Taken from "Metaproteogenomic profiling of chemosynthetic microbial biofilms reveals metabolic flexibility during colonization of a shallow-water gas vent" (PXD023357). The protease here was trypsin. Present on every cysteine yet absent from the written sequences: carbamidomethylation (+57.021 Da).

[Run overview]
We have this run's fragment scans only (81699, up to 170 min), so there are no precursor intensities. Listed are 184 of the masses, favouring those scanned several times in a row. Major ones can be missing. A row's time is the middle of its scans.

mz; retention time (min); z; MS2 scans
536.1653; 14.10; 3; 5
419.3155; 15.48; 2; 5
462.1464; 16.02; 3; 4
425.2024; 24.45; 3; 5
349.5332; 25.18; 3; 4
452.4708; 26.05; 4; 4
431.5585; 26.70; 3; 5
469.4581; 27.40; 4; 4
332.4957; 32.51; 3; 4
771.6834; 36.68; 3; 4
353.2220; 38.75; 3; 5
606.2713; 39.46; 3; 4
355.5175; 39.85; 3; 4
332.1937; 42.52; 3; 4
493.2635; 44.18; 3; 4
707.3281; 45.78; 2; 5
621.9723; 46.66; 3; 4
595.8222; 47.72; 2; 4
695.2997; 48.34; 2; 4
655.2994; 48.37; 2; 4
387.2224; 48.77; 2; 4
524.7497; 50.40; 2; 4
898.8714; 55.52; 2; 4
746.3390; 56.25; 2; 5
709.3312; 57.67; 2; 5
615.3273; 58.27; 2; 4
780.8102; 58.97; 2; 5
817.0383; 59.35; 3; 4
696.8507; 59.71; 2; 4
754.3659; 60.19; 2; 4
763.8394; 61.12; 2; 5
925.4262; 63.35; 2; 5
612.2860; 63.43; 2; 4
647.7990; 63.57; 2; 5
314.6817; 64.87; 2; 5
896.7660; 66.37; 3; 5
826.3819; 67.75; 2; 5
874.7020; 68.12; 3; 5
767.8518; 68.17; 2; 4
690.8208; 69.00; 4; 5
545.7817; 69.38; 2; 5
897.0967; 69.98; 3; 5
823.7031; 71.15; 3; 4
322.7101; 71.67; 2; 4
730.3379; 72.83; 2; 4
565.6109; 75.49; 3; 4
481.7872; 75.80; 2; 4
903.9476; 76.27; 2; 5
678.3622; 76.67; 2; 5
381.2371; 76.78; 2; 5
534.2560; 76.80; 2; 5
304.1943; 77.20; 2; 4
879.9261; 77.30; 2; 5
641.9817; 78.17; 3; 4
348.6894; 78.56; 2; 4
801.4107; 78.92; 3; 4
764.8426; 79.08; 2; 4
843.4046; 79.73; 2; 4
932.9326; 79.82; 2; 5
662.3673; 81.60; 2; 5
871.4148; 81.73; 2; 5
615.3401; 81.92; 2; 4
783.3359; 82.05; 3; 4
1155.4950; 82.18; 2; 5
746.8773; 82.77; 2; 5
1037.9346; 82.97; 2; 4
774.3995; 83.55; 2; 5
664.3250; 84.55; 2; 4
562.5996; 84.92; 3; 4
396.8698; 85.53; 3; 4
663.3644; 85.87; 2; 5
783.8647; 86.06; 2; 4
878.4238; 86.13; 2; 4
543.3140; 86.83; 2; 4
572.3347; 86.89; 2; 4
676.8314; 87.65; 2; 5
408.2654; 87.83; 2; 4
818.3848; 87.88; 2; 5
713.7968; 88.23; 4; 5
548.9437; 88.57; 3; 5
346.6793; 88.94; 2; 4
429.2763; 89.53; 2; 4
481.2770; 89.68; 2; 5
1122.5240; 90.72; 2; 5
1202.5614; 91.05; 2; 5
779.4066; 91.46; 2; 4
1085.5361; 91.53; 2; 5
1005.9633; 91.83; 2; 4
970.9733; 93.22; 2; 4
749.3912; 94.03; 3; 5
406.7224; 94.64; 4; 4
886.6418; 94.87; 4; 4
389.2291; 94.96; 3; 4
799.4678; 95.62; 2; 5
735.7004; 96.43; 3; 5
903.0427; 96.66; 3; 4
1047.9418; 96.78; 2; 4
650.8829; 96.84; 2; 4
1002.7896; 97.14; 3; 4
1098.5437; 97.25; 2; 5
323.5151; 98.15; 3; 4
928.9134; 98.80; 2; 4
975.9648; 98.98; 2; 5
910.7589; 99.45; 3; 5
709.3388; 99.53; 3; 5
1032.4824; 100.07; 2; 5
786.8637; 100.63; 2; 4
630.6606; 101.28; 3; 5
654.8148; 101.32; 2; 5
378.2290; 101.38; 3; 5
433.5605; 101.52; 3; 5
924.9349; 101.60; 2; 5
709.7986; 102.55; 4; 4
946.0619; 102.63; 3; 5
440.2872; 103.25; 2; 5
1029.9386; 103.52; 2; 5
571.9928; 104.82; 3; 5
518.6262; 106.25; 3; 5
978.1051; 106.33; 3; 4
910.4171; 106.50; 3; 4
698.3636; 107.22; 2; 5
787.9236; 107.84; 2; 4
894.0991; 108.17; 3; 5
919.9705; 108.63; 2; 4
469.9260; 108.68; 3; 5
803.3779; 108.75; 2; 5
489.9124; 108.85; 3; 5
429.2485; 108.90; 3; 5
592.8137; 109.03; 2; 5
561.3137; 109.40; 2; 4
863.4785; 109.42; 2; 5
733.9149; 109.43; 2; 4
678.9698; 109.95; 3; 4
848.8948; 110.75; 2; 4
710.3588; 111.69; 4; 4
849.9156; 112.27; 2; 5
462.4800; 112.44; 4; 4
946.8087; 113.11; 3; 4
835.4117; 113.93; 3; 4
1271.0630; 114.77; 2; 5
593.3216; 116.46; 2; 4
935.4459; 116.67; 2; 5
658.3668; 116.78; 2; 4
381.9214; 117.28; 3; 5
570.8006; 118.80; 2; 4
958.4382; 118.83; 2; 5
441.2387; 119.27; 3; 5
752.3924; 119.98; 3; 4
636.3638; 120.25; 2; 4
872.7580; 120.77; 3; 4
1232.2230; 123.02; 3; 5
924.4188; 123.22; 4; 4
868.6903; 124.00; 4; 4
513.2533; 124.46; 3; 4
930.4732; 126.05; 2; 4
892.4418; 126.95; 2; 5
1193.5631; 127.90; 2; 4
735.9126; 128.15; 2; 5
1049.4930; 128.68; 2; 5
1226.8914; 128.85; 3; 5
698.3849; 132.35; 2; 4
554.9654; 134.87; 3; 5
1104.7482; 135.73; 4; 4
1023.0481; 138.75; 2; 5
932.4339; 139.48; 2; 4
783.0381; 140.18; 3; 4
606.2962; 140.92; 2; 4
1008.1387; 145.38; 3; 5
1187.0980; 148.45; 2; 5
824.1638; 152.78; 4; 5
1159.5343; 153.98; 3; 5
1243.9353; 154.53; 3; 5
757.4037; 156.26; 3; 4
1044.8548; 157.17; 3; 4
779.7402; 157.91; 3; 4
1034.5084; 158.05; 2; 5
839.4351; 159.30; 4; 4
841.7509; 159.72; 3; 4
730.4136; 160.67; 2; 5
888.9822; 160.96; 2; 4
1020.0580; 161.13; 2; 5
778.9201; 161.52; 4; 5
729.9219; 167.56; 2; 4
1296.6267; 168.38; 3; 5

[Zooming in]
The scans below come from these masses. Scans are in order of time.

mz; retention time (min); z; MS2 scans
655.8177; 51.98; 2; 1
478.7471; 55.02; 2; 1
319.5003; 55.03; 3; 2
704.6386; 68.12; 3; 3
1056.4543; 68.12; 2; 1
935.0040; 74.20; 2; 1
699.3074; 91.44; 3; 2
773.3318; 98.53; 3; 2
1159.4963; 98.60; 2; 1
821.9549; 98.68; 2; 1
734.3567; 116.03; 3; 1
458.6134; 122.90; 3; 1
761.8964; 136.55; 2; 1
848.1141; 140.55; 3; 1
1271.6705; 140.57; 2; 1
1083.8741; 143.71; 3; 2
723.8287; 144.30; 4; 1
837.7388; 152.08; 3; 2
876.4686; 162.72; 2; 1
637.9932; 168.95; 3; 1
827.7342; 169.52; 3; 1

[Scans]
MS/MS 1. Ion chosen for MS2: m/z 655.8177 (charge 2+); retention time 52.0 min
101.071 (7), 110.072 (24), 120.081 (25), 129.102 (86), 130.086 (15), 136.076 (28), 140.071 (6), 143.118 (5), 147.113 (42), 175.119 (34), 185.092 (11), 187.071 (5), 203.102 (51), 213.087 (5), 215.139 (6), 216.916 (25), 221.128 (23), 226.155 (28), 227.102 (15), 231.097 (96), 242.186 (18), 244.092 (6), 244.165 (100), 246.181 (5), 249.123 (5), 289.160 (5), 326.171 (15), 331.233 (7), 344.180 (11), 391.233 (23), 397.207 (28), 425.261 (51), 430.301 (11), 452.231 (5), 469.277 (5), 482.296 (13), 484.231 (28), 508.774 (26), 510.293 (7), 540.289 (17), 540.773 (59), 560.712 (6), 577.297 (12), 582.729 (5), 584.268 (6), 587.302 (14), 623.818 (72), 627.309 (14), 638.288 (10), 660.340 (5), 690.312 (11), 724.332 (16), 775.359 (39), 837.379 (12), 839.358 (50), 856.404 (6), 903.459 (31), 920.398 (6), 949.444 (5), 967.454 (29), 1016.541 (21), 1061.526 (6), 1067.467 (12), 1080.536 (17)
Interpreted peaks: y1+ (147.113) | y2+ (244.165) | y3+ (391.233) | y5+ (577.297) | y6+ (724.332) | y7+ (839.358) | y8+ (967.454) | y8++ (484.231) | y9+ (1080.536) | y9++ (540.773) | b2+ (231.097) | b3+ (344.180) | b5+ (587.302) | b8+ (920.398) | b9+ (1067.467) | y1-H2O+ (129.102) | y1-NH3+ (130.086) | y2-H2O+ (226.155) | y7-CH4SO+ (775.359) | y8-CH4SO+ (903.459) | y8-H2O+ (949.444) | y8-CH4SO++ (452.231) | y9-CH4SO+ (1016.541) | y9-CH4SO++ (508.774) | b2-H2O+ (213.087) | b3-H2O+ (326.171) | b8-CH4SO+ (856.404) | a2+ (203.102) | parent-CH4SO++ (623.818) | internal GE (187.071) | internal LK (242.186) | F immonium (120.081)
Best candidate: TELKDM[+15.9949]GEFPK
Confidence in the match: 99%
Other contenders: none

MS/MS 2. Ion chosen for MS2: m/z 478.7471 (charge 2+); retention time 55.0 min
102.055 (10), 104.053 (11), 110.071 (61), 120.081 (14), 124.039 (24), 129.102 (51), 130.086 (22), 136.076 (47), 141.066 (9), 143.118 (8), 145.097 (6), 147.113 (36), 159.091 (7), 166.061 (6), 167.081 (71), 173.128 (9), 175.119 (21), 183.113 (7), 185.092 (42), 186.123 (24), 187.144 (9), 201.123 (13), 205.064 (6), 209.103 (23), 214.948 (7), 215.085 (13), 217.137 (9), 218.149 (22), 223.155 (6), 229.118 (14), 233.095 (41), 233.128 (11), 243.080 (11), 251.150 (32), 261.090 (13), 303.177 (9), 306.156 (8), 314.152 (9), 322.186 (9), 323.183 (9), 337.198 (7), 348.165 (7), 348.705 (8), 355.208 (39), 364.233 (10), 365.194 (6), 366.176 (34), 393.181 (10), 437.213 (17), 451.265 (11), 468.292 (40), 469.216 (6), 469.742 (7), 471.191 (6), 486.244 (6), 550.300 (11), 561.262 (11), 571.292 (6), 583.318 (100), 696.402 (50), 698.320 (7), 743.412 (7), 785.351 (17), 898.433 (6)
Interpreted peaks: y1+ (147.113) | y2+ (218.149) | y3+ (355.208) | y4+ (468.292) | y5+ (583.318) | y6+ (696.402) | y6++ (348.705) | b2+ (261.090) | y1-H2O+ (129.102) | y1-NH3+ (130.086) | y2-NH3+ (201.123) | y3-H2O+ (337.198) | y4-NH3+ (451.265) | b2-H2O+ (243.080) | b4-H2O+ (471.191) | a1+ (102.055) | a2+ (233.095) | parent-H2O++ (469.742) | internal HA (209.103) | internal LH-CO (223.155) | internal ID (229.118) | internal LH (251.150) | internal LHA (322.186) | internal DLH (366.176) | internal DLHA (437.213) | M immonium (104.053) | H immonium (110.071)
Best candidate: EMIDLHAK
Confidence in the match: 99%
Other contenders: none

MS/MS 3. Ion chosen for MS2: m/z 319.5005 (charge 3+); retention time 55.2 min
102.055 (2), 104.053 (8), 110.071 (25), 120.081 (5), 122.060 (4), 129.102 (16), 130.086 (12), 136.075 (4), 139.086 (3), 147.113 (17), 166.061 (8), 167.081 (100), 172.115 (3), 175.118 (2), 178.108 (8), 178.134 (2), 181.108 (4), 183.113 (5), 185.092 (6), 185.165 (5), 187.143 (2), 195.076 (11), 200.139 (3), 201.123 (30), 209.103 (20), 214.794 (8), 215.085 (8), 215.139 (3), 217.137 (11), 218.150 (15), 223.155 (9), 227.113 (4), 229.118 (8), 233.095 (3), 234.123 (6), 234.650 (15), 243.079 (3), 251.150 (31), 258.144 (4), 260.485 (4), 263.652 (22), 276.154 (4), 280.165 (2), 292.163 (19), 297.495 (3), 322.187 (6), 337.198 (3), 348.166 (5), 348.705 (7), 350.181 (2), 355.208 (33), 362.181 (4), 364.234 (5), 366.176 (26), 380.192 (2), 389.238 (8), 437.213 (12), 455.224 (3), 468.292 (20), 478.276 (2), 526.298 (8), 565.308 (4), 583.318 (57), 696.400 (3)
The same neutral mass as scan 2, at another charge and at about the same time. The peaks in common include that scan's y1+, y2+, y3+, y4+, y5+, y6+ and y6++.
Interpreted peaks: y1+ (147.113) | y2+ (218.150) | y3+ (355.208) | y3++ (178.108) | y4+ (468.292) | y4++ (234.650) | y5+ (583.318) | y5++ (292.163) | y6+ (696.400) | y6++ (348.705) | y1-H2O+ (129.102) | y1-NH3+ (130.086) | y2-H2O+ (200.139) | y2-NH3+ (201.123) | y3-H2O+ (337.198) | y5-H2O+ (565.308) | b2-H2O+ (243.079) | a1+ (102.055) | a2+ (233.095) | internal HA-CO (181.108) | internal HA (209.103) | internal LH-CO (223.155) | internal ID (229.118) | internal LH (251.150) | internal LHA (322.187) | internal DLH (366.176) | internal DLHA (437.213) | M immonium (104.053) | H immonium (110.071)
Best candidate: EMIDLHAK
Confidence in the match: 99%
Other contenders: none

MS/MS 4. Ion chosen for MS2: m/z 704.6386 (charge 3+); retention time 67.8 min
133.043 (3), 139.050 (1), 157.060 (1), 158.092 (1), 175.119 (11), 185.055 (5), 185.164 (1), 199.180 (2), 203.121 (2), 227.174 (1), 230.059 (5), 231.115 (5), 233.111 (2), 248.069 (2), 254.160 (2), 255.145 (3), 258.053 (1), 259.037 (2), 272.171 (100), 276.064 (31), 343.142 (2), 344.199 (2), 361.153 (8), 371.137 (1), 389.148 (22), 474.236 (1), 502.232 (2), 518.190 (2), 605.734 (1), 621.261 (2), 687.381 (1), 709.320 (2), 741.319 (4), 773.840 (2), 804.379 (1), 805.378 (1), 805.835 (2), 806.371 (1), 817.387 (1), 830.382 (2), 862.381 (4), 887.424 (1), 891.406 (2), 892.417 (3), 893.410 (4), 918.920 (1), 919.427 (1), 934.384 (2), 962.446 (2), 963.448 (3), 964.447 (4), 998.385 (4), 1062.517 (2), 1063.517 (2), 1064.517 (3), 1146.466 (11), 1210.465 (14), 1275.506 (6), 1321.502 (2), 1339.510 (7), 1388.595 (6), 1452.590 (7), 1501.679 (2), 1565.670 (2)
Interpreted peaks: y1+ (175.119) | y2+ (272.171) | y7+ (892.417) | y12++ (741.319) | y13++ (805.835) | y14++ (862.381) | y15++ (918.920) | b2+ (276.064) | b3+ (389.148) | b4+ (502.232) | y1-NH3+ (158.092) | y2-H2O+ (254.160) | y2-NH3+ (255.145) | y6-H2O+ (817.387) | y12-CH4SO++ (709.320) | y13-CH4SO++ (773.840) | y14-CH4SO++ (830.382) | b2-H2O+ (258.053) | b3-H2O+ (371.137) | a1+ (133.043) | a2+ (248.069) | a3+ (361.153) | a4+ (474.236) | internal IL-CO (199.180) | internal IL (227.174) | y15++ 13C (919.427)
Best candidate: CDILEPDTM[+15.9949]Q[+0.9840]GYERDPR
Confidence in the match: 65%
Other contenders: none

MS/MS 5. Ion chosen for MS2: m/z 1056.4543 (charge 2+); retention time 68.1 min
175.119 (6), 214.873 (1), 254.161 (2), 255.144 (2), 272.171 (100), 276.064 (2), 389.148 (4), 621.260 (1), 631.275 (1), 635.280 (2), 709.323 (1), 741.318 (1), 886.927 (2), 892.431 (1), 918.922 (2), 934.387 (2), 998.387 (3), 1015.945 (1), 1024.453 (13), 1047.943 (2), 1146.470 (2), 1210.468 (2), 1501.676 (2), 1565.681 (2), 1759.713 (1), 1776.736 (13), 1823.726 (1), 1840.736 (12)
Interpreted peaks: y1+ (175.119) | y2+ (272.171) | y7+ (892.431) | y10++ (635.280) | y12++ (741.318) | y15++ (918.922) | b2+ (276.064) | b3+ (389.148) | b5+ (631.275) | b15+ (1840.736) | y2-H2O+ (254.161) | y2-NH3+ (255.144) | y12-CH4SO++ (709.323) | y15-CH4SO++ (886.927) | b15-CH4SO+ (1776.736) | parent-CH4SO++ (1024.453) | parent-NH3++ (1047.943)
Best candidate: CDILEPDTM[+15.9949]Q[+0.9840]GYERDPR
Confidence in the match: 85%
Other contenders: none

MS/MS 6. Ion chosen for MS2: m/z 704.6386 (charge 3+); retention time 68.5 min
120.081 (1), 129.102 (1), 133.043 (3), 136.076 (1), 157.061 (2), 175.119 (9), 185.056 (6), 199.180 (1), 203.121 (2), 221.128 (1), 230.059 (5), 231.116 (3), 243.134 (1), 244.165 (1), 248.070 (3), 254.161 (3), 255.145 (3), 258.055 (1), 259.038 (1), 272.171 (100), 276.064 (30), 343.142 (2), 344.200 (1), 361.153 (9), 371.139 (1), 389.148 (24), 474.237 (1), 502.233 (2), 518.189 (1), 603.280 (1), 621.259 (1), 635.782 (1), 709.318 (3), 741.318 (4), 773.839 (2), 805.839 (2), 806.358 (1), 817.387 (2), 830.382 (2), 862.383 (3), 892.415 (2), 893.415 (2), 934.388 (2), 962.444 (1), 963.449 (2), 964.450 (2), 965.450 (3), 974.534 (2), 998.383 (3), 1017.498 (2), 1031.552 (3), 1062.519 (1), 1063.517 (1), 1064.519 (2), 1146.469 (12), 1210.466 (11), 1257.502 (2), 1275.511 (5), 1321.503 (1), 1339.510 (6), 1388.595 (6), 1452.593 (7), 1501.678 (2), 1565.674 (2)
The same neutral mass as scan 5, at another charge and at about the same time. The peaks in common include scan 5's b2+, b3+, y1+, y2+ and y12++.
Interpreted peaks: y1+ (175.119) | y2+ (272.171) | y12++ (741.318) | y13++ (805.839) | y14++ (862.383) | b2+ (276.064) | b3+ (389.148) | b4+ (502.233) | y2-H2O+ (254.161) | y2-NH3+ (255.145) | y6-H2O+ (817.387) | y12-CH4SO++ (709.318) | y13-CH4SO++ (773.839) | y14-CH4SO++ (830.382) | b2-H2O+ (258.055) | b3-H2O+ (371.139) | a1+ (133.043) | a2+ (248.070) | a3+ (361.153) | a4+ (474.237) | internal LE (243.134) | Y immonium (136.076)
Best candidate: CDILEPDTM[+15.9949]Q[+0.9840]GYERDPR
Confidence in the match: 75%
Other contenders: none

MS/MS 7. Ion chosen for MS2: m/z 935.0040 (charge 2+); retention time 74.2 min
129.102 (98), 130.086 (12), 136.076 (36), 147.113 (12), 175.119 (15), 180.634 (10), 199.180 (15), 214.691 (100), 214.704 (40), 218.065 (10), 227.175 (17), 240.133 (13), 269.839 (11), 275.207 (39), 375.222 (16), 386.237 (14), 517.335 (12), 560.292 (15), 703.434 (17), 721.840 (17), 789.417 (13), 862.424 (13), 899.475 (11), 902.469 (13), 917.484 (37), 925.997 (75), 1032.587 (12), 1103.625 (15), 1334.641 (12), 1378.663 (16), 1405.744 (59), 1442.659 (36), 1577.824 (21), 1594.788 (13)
Interpreted peaks: y1+ (147.113) | y2+ (275.207) | y4+ (517.335) | y6+ (703.434) | y9+ (1032.587) | y10+ (1103.625) | y14+ (1405.744) | y16+ (1577.824) | y16++ (789.417) | b16+ (1594.788) | y1-H2O+ (129.102) | y1-NH3+ (130.086) | y3-H2O+ (386.237) | b14-H2O+ (1334.641) | parent-H2O++ (925.997) | Y immonium (136.076)
Best candidate: KYTASGGTATLDSVIEKK
Confidence in the match: 90%
Other contenders: none

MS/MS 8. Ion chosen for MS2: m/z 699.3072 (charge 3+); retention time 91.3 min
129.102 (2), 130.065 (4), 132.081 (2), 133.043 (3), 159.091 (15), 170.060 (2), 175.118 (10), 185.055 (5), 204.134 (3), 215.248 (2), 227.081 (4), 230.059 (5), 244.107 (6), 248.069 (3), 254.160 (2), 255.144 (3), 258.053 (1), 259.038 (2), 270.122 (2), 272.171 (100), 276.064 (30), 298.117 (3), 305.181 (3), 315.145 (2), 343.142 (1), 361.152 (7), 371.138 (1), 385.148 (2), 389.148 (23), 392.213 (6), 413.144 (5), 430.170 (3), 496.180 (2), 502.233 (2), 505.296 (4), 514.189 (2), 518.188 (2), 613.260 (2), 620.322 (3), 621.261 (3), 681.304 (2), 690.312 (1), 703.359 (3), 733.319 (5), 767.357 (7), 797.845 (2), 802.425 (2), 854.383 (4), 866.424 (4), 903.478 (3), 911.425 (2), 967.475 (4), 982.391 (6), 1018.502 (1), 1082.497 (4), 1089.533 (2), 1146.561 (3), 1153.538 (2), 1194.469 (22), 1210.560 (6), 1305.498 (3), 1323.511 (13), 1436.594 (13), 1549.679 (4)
Compared with scan 5, this peptide measures about 15.99 Da lighter. Shared peaks include that scan's b2+, b3+, y1+ and y2+. Shifted by that mass, divided by the ion's charge: that scan's y12++ to 733.319.
Interpreted peaks: y1+ (175.118) | y2+ (272.171) | y12++ (733.319) | y13++ (797.845) | y14++ (854.383) | b2+ (276.064) | b3+ (389.148) | b4+ (502.233) | y2-H2O+ (254.160) | y2-NH3+ (255.144) | b2-H2O+ (258.053) | b3-H2O+ (371.138) | b5-H2O+ (613.260) | a1+ (133.043) | a2+ (248.069) | a3+ (361.152)
Best candidate: CDILEPDTMQ[+0.9840]GYERDPR
Confidence in the match: 75%
Other contenders: none

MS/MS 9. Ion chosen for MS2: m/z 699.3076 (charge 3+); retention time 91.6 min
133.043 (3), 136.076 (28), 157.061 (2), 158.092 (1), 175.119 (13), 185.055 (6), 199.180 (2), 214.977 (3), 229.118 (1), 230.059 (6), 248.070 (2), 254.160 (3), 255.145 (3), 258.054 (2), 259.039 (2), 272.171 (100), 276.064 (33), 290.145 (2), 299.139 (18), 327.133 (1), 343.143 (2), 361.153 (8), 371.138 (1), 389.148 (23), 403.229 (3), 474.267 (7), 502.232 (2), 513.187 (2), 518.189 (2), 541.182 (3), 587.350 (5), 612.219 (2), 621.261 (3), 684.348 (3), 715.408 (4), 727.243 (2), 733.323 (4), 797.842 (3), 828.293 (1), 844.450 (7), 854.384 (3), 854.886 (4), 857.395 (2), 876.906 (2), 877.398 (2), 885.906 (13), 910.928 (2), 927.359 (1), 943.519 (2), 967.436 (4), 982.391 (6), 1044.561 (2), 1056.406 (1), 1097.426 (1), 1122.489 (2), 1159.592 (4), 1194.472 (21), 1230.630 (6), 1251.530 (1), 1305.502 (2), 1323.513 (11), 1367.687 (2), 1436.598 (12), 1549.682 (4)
Relative to scan 5, the neutral mass is about 15.99 Da lighter. Shared peaks include that scan's b2+, b3+, y1+ and y2+. Shifted by that mass, divided by the ion's charge: that scan's y12++ to 733.323, y15++ to 910.928.
Interpreted peaks: y1+ (175.119) | y2+ (272.171) | y12++ (733.323) | y13++ (797.842) | y14++ (854.384) | y15++ (910.928) | b2+ (276.064) | b3+ (389.148) | b4+ (502.232) | y1-NH3+ (158.092) | y2-H2O+ (254.160) | y2-NH3+ (255.145) | b2-H2O+ (258.054) | b3-H2O+ (371.138) | a1+ (133.043) | a2+ (248.070) | a3+ (361.153) | internal DI (229.118) | Y immonium (136.076) | y14++ 13C (854.886)
Best candidate: CDILEPDTMQ[+0.9840]GYERDPR
Confidence in the match: 75%
Other contenders: none

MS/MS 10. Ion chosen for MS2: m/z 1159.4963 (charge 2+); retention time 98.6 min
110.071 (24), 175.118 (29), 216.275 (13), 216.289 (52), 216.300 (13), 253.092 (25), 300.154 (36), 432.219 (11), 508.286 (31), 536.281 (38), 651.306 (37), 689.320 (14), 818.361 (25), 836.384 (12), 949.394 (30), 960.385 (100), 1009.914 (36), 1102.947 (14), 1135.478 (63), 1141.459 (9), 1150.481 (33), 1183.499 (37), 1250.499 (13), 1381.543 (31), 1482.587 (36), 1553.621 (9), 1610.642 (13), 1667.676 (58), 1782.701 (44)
Interpreted peaks: y1+ (175.118) | y3+ (432.219) | y5+ (689.320) | y6+ (818.361) | y7+ (949.394) | y8+ (1135.478) | y9+ (1250.499) | y10+ (1381.543) | y11+ (1482.587) | y12+ (1553.621) | y13+ (1610.642) | y14+ (1667.676) | y15+ (1782.701) | y16++ (960.385) | y17++ (1009.914) | y19++ (1102.947) | b3+ (300.154) | b5+ (536.281) | b6+ (651.306) | b9+ (836.384) | b12+ (1183.499) | a5+ (508.286) | parent-H2O++ (1150.481) | internal HD (253.092) | H immonium (110.071)
Best candidate: IGEVHDGGATMDWMEQEQER
Confidence in the match: 99%
Other contenders: none

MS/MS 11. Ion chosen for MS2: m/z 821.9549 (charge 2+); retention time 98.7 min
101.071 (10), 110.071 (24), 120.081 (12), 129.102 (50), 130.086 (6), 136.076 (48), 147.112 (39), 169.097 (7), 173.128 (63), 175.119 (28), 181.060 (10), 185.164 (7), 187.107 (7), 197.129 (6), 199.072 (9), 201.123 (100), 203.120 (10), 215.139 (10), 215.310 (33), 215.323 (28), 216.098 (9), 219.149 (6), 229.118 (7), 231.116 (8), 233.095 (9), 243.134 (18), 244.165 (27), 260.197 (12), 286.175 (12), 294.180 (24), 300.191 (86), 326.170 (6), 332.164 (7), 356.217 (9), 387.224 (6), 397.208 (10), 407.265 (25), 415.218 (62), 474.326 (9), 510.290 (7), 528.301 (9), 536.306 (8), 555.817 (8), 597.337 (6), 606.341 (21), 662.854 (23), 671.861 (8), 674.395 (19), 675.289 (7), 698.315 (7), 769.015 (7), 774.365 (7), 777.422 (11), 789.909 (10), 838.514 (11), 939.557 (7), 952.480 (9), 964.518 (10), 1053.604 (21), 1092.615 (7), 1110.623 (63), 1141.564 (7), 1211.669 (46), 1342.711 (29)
Interpreted peaks: y1+ (147.112) | y2+ (260.197) | y4+ (474.326) | y8+ (838.514) | y9+ (939.557) | y11+ (1053.604) | y12+ (1110.623) | y12++ (555.817) | y13+ (1211.669) | y13++ (606.341) | y14+ (1342.711) | y14++ (671.861) | b2+ (201.123) | b3+ (300.191) | y1-H2O+ (129.102) | y1-NH3+ (130.086) | y12-H2O+ (1092.615) | y13-H2O++ (597.337) | y14-H2O++ (662.854) | a2+ (173.128) | internal LT-H2O (197.129) | internal VM-CO (203.120) | internal LT (215.139) | internal TGG (216.098) | internal VM (231.116) | internal MT (233.095) | internal VMT (332.164) | H immonium (110.071)
Best candidate: SIVMTGGGTGGHLTIIK selected as M+1
Confidence in the match: 99%
Other contenders: none

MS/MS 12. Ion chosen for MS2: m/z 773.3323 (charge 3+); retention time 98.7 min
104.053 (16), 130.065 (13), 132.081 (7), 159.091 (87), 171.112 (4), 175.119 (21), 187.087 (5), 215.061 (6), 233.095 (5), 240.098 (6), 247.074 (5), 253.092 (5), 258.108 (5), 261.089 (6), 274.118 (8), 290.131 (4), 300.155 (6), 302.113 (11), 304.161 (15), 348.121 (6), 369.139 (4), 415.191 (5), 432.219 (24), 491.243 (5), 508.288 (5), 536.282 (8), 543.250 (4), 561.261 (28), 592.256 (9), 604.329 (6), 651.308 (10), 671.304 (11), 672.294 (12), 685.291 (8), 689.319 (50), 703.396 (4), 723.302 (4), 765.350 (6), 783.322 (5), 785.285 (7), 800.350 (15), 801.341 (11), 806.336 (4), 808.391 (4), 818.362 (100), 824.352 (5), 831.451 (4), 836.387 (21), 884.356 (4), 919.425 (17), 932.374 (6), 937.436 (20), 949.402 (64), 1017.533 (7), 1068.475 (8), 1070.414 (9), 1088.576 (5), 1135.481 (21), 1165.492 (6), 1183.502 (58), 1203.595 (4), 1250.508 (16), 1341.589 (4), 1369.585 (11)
Same neutral mass as scan 10, at another charge and at about the same time. The peaks in common include scan 10's b12+, y1+, y3+, y5+, y6+, y7+, y8+ and y9+.
Interpreted peaks: y1+ (175.119) | y2+ (304.161) | y3+ (432.219) | y4+ (561.261) | y5+ (689.319) | y6+ (818.362) | y7+ (949.402) | y8+ (1135.481) | y9+ (1250.508) | b2+ (171.112) | b3+ (300.155) | b5+ (536.282) | b6+ (651.308) | b8+ (765.350) | b9+ (836.387) | b10+ (937.436) | b11+ (1068.475) | b12+ (1183.502) | b12++ (592.256) | b13+ (1369.585) | b13++ (685.291) | y3-NH3+ (415.191) | y4-H2O+ (543.250) | y5-H2O+ (671.304) | y5-NH3+ (672.294) | y6-H2O+ (800.350) | y6-NH3+ (801.341) | y7-NH3+ (932.374) | b10-H2O+ (919.425) | b12-H2O+ (1165.492) | b15-H2O++ (806.336) | a5+ (508.288) | a9+ (808.391) | a13+ (1341.589) | internal TM (233.095) | internal EQ-H2O (240.098) | internal MD (247.074) | internal HD (253.092) | internal EQ (258.108) | internal ME (261.089) | internal DW-CO (274.118) | internal DW (302.113) | internal TMD (348.121) | M immonium (104.053) | W immonium (159.091)
Best candidate: IGEVHDGGATMDWMEQEQER
Confidence in the match: 99%
Other contenders: none

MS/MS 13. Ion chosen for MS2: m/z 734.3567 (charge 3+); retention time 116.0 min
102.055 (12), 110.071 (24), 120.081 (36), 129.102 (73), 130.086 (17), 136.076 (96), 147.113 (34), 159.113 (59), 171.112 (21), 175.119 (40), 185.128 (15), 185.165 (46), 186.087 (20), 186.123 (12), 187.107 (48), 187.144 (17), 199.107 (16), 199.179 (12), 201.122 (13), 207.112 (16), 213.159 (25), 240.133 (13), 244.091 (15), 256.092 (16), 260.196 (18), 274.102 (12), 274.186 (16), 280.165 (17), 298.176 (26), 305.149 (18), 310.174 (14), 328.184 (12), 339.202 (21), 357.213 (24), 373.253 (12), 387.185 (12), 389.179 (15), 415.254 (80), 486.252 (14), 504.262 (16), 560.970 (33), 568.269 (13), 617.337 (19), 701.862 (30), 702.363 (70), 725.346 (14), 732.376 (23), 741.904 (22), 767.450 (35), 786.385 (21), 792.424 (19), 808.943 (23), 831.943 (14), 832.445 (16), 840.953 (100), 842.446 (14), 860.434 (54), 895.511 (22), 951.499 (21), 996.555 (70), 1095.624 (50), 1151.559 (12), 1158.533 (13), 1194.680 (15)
Interpreted peaks: y1+ (147.113) | y2+ (260.196) | y4+ (504.262) | y6+ (732.376) | y8+ (860.434) | b2+ (213.159) | b3+ (328.184) | b5+ (486.252) | y1-H2O+ (129.102) | y1-NH3+ (130.086) | y7-NH3+ (786.385) | b3-H2O+ (310.174) | a2+ (185.165) | E immonium (102.055)
Best candidate: VLN[+0.9840]SAIANAENNEGADIDELK
Confidence in the match: 85%
Other contenders: none

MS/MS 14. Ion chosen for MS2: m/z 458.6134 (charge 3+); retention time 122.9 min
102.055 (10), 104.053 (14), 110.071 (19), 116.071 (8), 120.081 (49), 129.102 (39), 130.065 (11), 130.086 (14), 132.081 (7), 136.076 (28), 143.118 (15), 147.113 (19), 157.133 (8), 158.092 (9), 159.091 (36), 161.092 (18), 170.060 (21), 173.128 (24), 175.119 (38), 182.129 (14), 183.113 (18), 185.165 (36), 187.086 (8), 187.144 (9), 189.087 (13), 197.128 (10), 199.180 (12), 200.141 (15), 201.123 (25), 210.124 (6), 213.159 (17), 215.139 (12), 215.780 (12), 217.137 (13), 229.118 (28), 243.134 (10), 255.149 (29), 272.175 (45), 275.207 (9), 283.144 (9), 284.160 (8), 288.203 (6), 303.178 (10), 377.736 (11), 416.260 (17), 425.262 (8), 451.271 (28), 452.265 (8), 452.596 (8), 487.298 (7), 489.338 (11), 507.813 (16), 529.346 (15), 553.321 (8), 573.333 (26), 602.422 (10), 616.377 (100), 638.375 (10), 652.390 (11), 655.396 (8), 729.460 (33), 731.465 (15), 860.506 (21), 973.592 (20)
Interpreted peaks: y1+ (147.113) | y2+ (275.207) | y4+ (489.338) | y5+ (602.422) | y6+ (731.465) | y7+ (860.506) | y8+ (973.592) | y8++ (487.298) | b2+ (189.087) | y1-H2O+ (129.102) | y1-NH3+ (130.086) | b3-H2O+ (284.160) | a2+ (161.092) | E immonium (102.055)
Best candidate: TSLVLEELTLKK
Confidence in the match: 90%
Other contenders: none

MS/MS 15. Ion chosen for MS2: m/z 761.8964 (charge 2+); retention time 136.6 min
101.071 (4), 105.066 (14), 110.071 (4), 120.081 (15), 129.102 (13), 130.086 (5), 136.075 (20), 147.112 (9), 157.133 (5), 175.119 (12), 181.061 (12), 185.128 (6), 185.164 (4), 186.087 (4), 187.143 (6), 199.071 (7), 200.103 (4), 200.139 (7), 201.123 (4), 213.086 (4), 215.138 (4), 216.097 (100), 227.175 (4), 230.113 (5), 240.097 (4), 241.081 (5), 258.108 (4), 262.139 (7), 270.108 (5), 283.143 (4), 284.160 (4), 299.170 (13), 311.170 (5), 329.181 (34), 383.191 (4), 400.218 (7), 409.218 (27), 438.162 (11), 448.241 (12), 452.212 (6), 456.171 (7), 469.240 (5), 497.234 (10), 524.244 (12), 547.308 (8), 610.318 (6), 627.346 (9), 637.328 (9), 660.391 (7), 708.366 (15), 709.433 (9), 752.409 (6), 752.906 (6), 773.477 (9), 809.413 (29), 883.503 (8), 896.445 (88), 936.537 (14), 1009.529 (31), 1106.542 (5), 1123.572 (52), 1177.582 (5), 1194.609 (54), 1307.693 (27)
Interpreted peaks: y1+ (175.119) | y3+ (409.218) | y4+ (524.244) | y5+ (637.328) | y6+ (708.366) | y7+ (809.413) | y8+ (896.445) | y9+ (1009.529) | y10+ (1123.572) | y11+ (1194.609) | y12+ (1307.693) | b2+ (216.097) | b3+ (329.181) | b4+ (400.218) | b6+ (627.346) | y10-NH3+ (1106.542) | y11-NH3+ (1177.582) | b2-NH3+ (199.071) | b3-H2O+ (311.170) | b4-NH3+ (383.191) | b5-NH3+ (497.234) | b6-NH3+ (610.318) | internal LA-CO (157.133) | internal LA (185.128) | internal AN (186.087) | internal LS (201.123) | internal LAN (299.170) | Q immonium (101.071) | F immonium (120.081)
Best candidate: SQLANLSTALDSFR
Confidence in the match: 99%
Other contenders: none

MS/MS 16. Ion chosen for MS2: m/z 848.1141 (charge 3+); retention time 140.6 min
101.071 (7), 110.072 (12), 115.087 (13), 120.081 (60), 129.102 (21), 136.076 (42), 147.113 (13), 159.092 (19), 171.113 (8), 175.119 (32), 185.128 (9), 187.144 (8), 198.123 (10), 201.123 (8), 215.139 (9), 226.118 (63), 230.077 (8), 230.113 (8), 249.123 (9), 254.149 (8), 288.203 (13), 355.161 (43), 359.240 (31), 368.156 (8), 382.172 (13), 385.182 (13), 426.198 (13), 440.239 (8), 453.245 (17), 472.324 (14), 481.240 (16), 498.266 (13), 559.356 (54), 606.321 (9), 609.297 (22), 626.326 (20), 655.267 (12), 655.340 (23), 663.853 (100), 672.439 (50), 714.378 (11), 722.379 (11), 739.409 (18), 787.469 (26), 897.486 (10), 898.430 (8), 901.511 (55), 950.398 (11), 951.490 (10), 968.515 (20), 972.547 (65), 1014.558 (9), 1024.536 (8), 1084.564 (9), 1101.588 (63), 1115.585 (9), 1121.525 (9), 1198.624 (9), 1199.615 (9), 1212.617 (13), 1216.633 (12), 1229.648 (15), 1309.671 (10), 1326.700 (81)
Interpreted peaks: y1+ (175.119) | y2+ (288.203) | y3+ (359.240) | y4+ (472.324) | y5+ (559.356) | y6+ (672.439) | y7+ (787.469) | y8+ (901.511) | y9+ (972.547) | y10+ (1101.588) | y11+ (1229.648) | y12+ (1326.700) | y12++ (663.853) | y13++ (714.378) | b2+ (171.113) | b6+ (498.266) | b7+ (626.326) | b8+ (739.409) | b10+ (897.486) | b11+ (968.515) | b12+ (1115.585) | b13+ (1216.633) | y10-NH3+ (1084.564) | y11-NH3+ (1212.617) | y11-H2O++ (606.321) | y12-NH3+ (1309.671) | y12-NH3++ (655.340) | b5-NH3+ (382.172) | b6-NH3+ (481.240) | b7-NH3+ (609.297) | b8-NH3+ (722.379) | b11-NH3+ (951.490) | b13-H2O+ (1198.624) | b13-NH3+ (1199.615) | internal IA (185.128) | internal IT-CO (187.144) | internal PQ-CO (198.123) | internal IS (201.123) | internal IT (215.139) | internal PQ (226.118) | internal ND (230.077) | internal TGA (230.113) | internal FT (249.123) | internal PQE (355.161) | internal PQEA (426.198) | internal PQEAND (655.267) | Q immonium (101.071) | F immonium (120.081)
Best candidate: IGGGNVQITGAFTPQEANDISIALR
Confidence in the match: 99%
Other contenders: none

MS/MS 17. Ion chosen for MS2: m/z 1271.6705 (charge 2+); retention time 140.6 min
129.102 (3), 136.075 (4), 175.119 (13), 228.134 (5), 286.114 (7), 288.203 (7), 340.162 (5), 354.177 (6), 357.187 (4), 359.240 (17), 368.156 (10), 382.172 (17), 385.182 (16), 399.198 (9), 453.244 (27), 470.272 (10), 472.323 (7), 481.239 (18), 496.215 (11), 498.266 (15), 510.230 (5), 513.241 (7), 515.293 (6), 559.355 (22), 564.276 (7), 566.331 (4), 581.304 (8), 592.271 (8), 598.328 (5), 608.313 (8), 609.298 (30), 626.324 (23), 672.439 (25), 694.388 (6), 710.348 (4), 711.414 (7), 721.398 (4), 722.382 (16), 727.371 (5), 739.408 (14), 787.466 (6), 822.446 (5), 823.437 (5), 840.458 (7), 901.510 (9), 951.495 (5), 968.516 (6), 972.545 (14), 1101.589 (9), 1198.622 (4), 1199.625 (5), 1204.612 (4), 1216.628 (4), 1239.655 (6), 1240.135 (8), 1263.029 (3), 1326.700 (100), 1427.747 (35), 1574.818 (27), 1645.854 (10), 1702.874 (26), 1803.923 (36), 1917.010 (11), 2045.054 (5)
The same neutral mass as scan 16, at another charge and at about the same time. The peaks in common include that scan's y4+, y5+, y6+, y7+, y8+, y9+, y10+ and y12+.
Interpreted peaks: y1+ (175.119) | y2+ (288.203) | y3+ (359.240) | y4+ (472.323) | y5+ (559.355) | y6+ (672.439) | y7+ (787.466) | y8+ (901.510) | y9+ (972.545) | y10+ (1101.589) | y12+ (1326.700) | y13+ (1427.747) | y14+ (1574.818) | y15+ (1645.854) | y15++ (823.437) | y16+ (1702.874) | y17+ (1803.923) | y18+ (1917.010) | y19+ (2045.054) | b3+ (228.134) | b5+ (399.198) | b6+ (498.266) | b7+ (626.324) | b8+ (739.408) | b9+ (840.458) | b11+ (968.516) | b13+ (1216.628) | b5-NH3+ (382.172) | b6-NH3+ (481.239) | b7-H2O+ (608.313) | b7-NH3+ (609.298) | b8-H2O+ (721.398) | b8-NH3+ (722.382) | b9-H2O+ (822.446) | b11-NH3+ (951.495) | b13-H2O+ (1198.622) | a6+ (470.272) | a7+ (598.328) | a8+ (711.414) | internal GGGN (286.114) | b13-H2O+ 13C (1199.625)
Best candidate: IGGGNVQITGAFTPQEANDISIALR
Confidence in the match: 99%
Other contenders: none

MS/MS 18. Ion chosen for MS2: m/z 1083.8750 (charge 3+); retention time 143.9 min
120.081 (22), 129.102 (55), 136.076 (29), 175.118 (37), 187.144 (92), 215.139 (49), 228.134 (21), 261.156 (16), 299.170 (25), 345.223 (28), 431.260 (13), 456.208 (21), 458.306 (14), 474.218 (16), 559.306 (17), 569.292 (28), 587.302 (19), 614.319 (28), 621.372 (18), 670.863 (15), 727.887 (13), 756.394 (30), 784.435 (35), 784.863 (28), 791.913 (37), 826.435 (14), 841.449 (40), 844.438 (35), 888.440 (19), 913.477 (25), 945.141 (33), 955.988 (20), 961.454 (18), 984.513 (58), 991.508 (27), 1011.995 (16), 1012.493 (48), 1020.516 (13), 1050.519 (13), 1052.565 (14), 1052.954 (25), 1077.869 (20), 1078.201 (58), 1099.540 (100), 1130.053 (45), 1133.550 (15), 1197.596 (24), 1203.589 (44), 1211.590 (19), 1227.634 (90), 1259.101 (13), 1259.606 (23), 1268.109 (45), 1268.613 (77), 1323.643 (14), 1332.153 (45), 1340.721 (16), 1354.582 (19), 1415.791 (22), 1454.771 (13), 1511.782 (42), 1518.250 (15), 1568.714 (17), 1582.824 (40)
Interpreted peaks: y1+ (175.118) | y3+ (345.223) | y4+ (458.306) | y5+ (621.372) | y6+ (784.435) | y8+ (984.513) | y9+ (1099.540) | y10+ (1227.634) | y10++ (614.319) | y11+ (1340.721) | y11++ (670.863) | y12+ (1454.771) | y12++ (727.887) | y13+ (1511.782) | y13++ (756.394) | y14+ (1582.824) | y14++ (791.913) | y15++ (841.449) | y17++ (955.988) | y20++ (1130.053) | y21++ (1203.589) | y22++ (1268.109) | y23++ (1332.153) | y27++ (1518.250) | y27+++ (1012.493) | b2+ (215.139) | b5+ (474.218) | b6+ (587.302) | b8+ (844.438) | b9+ (991.508) | b11+ (1211.590) | b14+ (1568.714) | b14++ (784.863) | b19++ (1011.995) | b21++ (1133.550) | y22-H2O++ (1259.101) | y22-NH3++ (1259.606) | y23-NH3++ (1323.643) | b5-H2O+ (456.208) | b6-H2O+ (569.292) | b8-H2O+ (826.435) | a2+ (187.144) | a6+ (559.306) | parent-H2O+++ (1077.869) | parent-NH3+++ (1078.201) | internal NI (228.134) | F immonium (120.081) | Y immonium (136.076) | y22++ 13C (1268.613)
Best candidate: TLSDGLKEFGYQNDVAGNIKDGE[+14.0157]YYLGIR
Confidence in the match: 80%
Other contenders: none

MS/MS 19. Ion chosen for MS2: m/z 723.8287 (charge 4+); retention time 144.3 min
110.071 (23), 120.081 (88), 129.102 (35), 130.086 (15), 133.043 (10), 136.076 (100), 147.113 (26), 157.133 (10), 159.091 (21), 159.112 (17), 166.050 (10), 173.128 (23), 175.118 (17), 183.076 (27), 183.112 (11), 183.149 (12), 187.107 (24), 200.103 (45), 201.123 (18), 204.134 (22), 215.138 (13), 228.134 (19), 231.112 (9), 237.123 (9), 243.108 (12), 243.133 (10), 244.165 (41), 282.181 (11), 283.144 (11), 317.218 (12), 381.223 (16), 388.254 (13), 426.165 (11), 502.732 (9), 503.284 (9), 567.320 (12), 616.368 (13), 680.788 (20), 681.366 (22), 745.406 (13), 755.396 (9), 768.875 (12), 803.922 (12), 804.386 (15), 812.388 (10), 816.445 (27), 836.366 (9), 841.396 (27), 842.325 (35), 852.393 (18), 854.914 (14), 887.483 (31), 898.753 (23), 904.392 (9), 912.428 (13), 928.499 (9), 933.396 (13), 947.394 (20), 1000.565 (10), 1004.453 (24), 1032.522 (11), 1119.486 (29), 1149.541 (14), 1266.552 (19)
Interpreted peaks: nothing assigned
Best candidate: not identified

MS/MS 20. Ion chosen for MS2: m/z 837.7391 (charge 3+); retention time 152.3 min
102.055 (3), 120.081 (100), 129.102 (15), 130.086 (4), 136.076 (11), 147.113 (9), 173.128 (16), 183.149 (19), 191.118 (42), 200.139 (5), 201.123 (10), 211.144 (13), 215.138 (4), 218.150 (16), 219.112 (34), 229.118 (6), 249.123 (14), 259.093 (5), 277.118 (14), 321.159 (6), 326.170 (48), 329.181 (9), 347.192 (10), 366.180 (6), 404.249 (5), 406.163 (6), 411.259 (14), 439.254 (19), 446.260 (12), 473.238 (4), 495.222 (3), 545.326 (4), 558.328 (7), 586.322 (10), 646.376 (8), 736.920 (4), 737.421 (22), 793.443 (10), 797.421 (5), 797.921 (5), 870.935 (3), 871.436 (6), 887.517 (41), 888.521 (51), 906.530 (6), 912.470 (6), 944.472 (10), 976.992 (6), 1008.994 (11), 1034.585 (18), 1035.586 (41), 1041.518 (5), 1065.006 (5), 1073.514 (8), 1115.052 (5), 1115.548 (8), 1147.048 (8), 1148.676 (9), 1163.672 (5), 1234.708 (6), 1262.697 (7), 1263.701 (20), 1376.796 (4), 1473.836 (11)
Interpreted peaks: y1+ (147.113) | y2+ (218.150) | y3+ (347.192) | y4+ (446.260) | y5+ (545.326) | y6+ (646.376) | y7+ (793.443) | y8+ (906.530) | y10+ (1163.672) | y11+ (1234.708) | y14++ (797.421) | y15++ (870.935) | y16++ (944.472) | y17++ (1008.994) | y18++ (1073.514) | y19++ (1147.048) | b2+ (219.112) | b3+ (366.180) | b4+ (495.222) | y1-H2O+ (129.102) | y1-NH3+ (130.086) | y2-H2O+ (200.139) | y2-NH3+ (201.123) | y3-H2O+ (329.181) | y8-H2O+ (888.521) | y16-CH4SO++ (912.470) | y17-CH4SO++ (976.992) | y18-CH4SO++ (1041.518) | y18-NH3++ (1065.006) | y19-CH4SO++ (1115.052) | a2+ (191.118) | internal VE (229.118) | internal FT (249.123) | internal EE (259.093) | internal FE (277.118) | internal FEE (406.163) | E immonium (102.055) | F immonium (120.081) | y14++ 13C (797.921) | y15++ 13C (871.436) | y19-CH4SO++ 13C (1115.548)
Best candidate: FAFEEFM[+15.9949]TD[+14.0157]EAKELFTVVEAK
Confidence in the match: 60%
Other contenders: FAFEEFM[+15.9949]TDE[+14.0157]AKELFTVVEAK (30%)
Same sequence; the site is what is uncertain.

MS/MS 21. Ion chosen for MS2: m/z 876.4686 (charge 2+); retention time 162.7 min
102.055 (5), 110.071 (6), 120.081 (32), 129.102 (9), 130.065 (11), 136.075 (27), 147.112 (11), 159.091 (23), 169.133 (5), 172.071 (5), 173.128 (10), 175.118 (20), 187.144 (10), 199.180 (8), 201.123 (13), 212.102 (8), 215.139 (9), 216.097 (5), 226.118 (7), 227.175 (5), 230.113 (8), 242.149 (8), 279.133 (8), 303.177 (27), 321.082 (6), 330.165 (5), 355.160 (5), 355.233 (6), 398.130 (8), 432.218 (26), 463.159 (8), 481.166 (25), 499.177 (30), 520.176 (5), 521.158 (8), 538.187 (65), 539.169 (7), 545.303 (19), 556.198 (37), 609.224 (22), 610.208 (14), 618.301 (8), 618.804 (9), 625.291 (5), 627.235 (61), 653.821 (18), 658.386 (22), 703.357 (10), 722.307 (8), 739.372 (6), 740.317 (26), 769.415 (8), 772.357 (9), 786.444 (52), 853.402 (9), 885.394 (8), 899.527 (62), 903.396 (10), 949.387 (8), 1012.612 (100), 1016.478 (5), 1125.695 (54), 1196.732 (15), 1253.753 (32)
Interpreted peaks: y1+ (175.118) | y2+ (303.177) | y3+ (432.218) | y4+ (545.303) | y5+ (658.386) | y6+ (786.444) | y7+ (899.527) | y8+ (1012.612) | y9+ (1125.695) | y10+ (1196.732) | y11+ (1253.753) | b4+ (398.130) | b5+ (499.177) | b6+ (556.198) | b7+ (627.235) | b8+ (740.317) | b9+ (853.402) | y6-NH3+ (769.415) | b5-H2O+ (481.166) | b6-H2O+ (538.187) | b6-NH3+ (539.169) | b7-H2O+ (609.224) | b7-NH3+ (610.208) | b8-H2O+ (722.307) | internal GN (172.071) | internal IL-CO (199.180) | internal TGA-H2O (212.102) | internal NT (216.097) | internal IL (227.175) | internal TGA (230.113) | internal IQ (242.149) | internal LIQ (355.233) | E immonium (102.055)
Best candidate: [-17.0265]-QDGNTGAILIQLLEQR
Confidence in the match: 99%
Other contenders: none

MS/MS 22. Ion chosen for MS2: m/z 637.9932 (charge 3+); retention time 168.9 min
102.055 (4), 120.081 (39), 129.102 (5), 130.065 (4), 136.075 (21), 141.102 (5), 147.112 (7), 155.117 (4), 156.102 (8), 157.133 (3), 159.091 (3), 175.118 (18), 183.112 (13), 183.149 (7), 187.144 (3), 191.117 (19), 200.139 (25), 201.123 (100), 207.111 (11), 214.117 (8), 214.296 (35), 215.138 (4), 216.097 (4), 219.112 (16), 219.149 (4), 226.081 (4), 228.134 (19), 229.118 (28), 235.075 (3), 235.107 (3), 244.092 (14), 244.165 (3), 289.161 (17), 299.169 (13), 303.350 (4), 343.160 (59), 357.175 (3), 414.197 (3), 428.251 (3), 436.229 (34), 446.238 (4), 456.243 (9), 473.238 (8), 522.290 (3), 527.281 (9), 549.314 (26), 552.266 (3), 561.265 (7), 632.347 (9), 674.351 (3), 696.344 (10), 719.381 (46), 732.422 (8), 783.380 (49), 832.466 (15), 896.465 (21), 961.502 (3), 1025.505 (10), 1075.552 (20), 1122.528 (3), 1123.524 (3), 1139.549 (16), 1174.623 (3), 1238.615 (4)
Interpreted peaks: y1+ (175.118) | y2+ (289.161) | y3+ (436.229) | y4+ (549.314) | y5+ (696.344) | y6+ (783.380) | y7+ (896.465) | y8+ (1025.505) | y9+ (1139.549) | y10+ (1238.615) | b2+ (229.118) | b3+ (343.160) | b4+ (456.243) | b5+ (527.281) | b6+ (674.351) | y5-CH4SO+ (632.347) | y6-CH4SO+ (719.381) | y7-CH4SO+ (832.466) | y8-CH4SO+ (961.502) | y9-CH4SO+ (1075.552) | y9-NH3+ (1122.528) | y10-CH4SO+ (1174.623) | a2+ (201.123) | a4+ (428.251) | internal AF-CO (191.117) | internal IN-CO (200.139) | internal VN (214.117) | internal NE-CO (216.097) | internal AF (219.112) | internal NE-H2O (226.081) | internal IN (228.134) | internal SM[+15.9949] (235.075) | internal NE (244.092) | internal NIA (299.169) | internal NEL (357.175) | internal NIAF (446.238) | E immonium (102.055) | F immonium (120.081) | y9-NH3+ 13C (1123.524)
Best candidate: DINIAFVNELSM[+15.9949]IFNR
Confidence in the match: 99%
Other contenders: none

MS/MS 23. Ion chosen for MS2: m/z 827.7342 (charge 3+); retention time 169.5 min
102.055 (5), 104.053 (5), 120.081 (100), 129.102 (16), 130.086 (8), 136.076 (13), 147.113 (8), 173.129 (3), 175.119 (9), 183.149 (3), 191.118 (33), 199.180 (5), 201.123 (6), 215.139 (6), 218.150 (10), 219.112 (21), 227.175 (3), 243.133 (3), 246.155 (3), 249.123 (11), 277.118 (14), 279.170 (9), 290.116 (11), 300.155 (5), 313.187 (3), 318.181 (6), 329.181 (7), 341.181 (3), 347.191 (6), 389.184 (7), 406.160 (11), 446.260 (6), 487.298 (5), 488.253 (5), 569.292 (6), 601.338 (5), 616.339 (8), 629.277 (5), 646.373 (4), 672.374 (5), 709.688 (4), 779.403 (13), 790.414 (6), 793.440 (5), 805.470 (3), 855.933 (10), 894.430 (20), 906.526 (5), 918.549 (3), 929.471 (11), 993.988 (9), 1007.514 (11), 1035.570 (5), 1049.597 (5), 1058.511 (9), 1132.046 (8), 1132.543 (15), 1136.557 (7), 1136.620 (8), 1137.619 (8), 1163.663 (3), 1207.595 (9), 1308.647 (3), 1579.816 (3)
Interpreted peaks: y1+ (147.113) | y2+ (218.150) | y3+ (347.191) | y4+ (446.260) | y6+ (646.373) | y7+ (793.440) | y8+ (906.526) | y9+ (1035.570) | y10+ (1163.663) | y14+ (1579.816) | y14++ (790.414) | y15++ (855.933) | y16++ (929.471) | y17++ (993.988) | y18++ (1058.511) | y19++ (1132.046) | b2+ (219.112) | y1-H2O+ (129.102) | y1-NH3+ (130.086) | y2-NH3+ (201.123) | y3-H2O+ (329.181) | a2+ (191.118) | internal EL-CO (215.139) | internal EL (243.133) | internal FT (249.123) | internal FE (277.118) | internal VEA (300.155) | internal FEE (406.160) | E immonium (102.055) | M immonium (104.053) | F immonium (120.081) | y19++ 13C (1132.543)
Best candidate: FAFEEFMTDEAKELFTVVEAK
Confidence in the match: 99%
Other contenders: none

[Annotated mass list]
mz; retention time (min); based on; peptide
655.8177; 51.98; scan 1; TELKDM[+15.9949]GEFPK
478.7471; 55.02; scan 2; EMIDLHAK
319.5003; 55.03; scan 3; EMIDLHAK
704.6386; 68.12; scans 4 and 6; CDILEPDTM[+15.9949]Q[+0.9840]GYERDPR (uncertain)
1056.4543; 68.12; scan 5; CDILEPDTM[+15.9949]Q[+0.9840]GYERDPR
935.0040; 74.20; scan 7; KYTASGGTATLDSVIEKK
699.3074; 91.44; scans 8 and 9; CDILEPDTMQ[+0.9840]GYERDPR (uncertain)
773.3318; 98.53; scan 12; IGEVHDGGATMDWMEQEQER
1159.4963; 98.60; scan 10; IGEVHDGGATMDWMEQEQER
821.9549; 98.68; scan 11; SIVMTGGGTGGHLTIIK selected as M+1
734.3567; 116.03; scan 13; VLN[+0.9840]SAIANAENNEGADIDELK
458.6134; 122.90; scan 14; TSLVLEELTLKK
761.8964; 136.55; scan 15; SQLANLSTALDSFR
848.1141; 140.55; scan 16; IGGGNVQITGAFTPQEANDISIALR
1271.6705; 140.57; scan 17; IGGGNVQITGAFTPQEANDISIALR
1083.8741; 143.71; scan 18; TLSDGLKEFGYQNDVAGNIKDGE[+14.0157]YYLGIR (uncertain)
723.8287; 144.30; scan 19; unknown
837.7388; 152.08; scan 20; FAFEEFM[+15.9949]TD[+14.0157]EAKELFTVVEAK (site uncertain)
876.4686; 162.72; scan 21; [-17.0265]-QDGNTGAILIQLLEQR
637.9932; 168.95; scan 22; DINIAFVNELSM[+15.9949]IFNR
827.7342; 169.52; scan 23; FAFEEFMTDEAKELFTVVEAK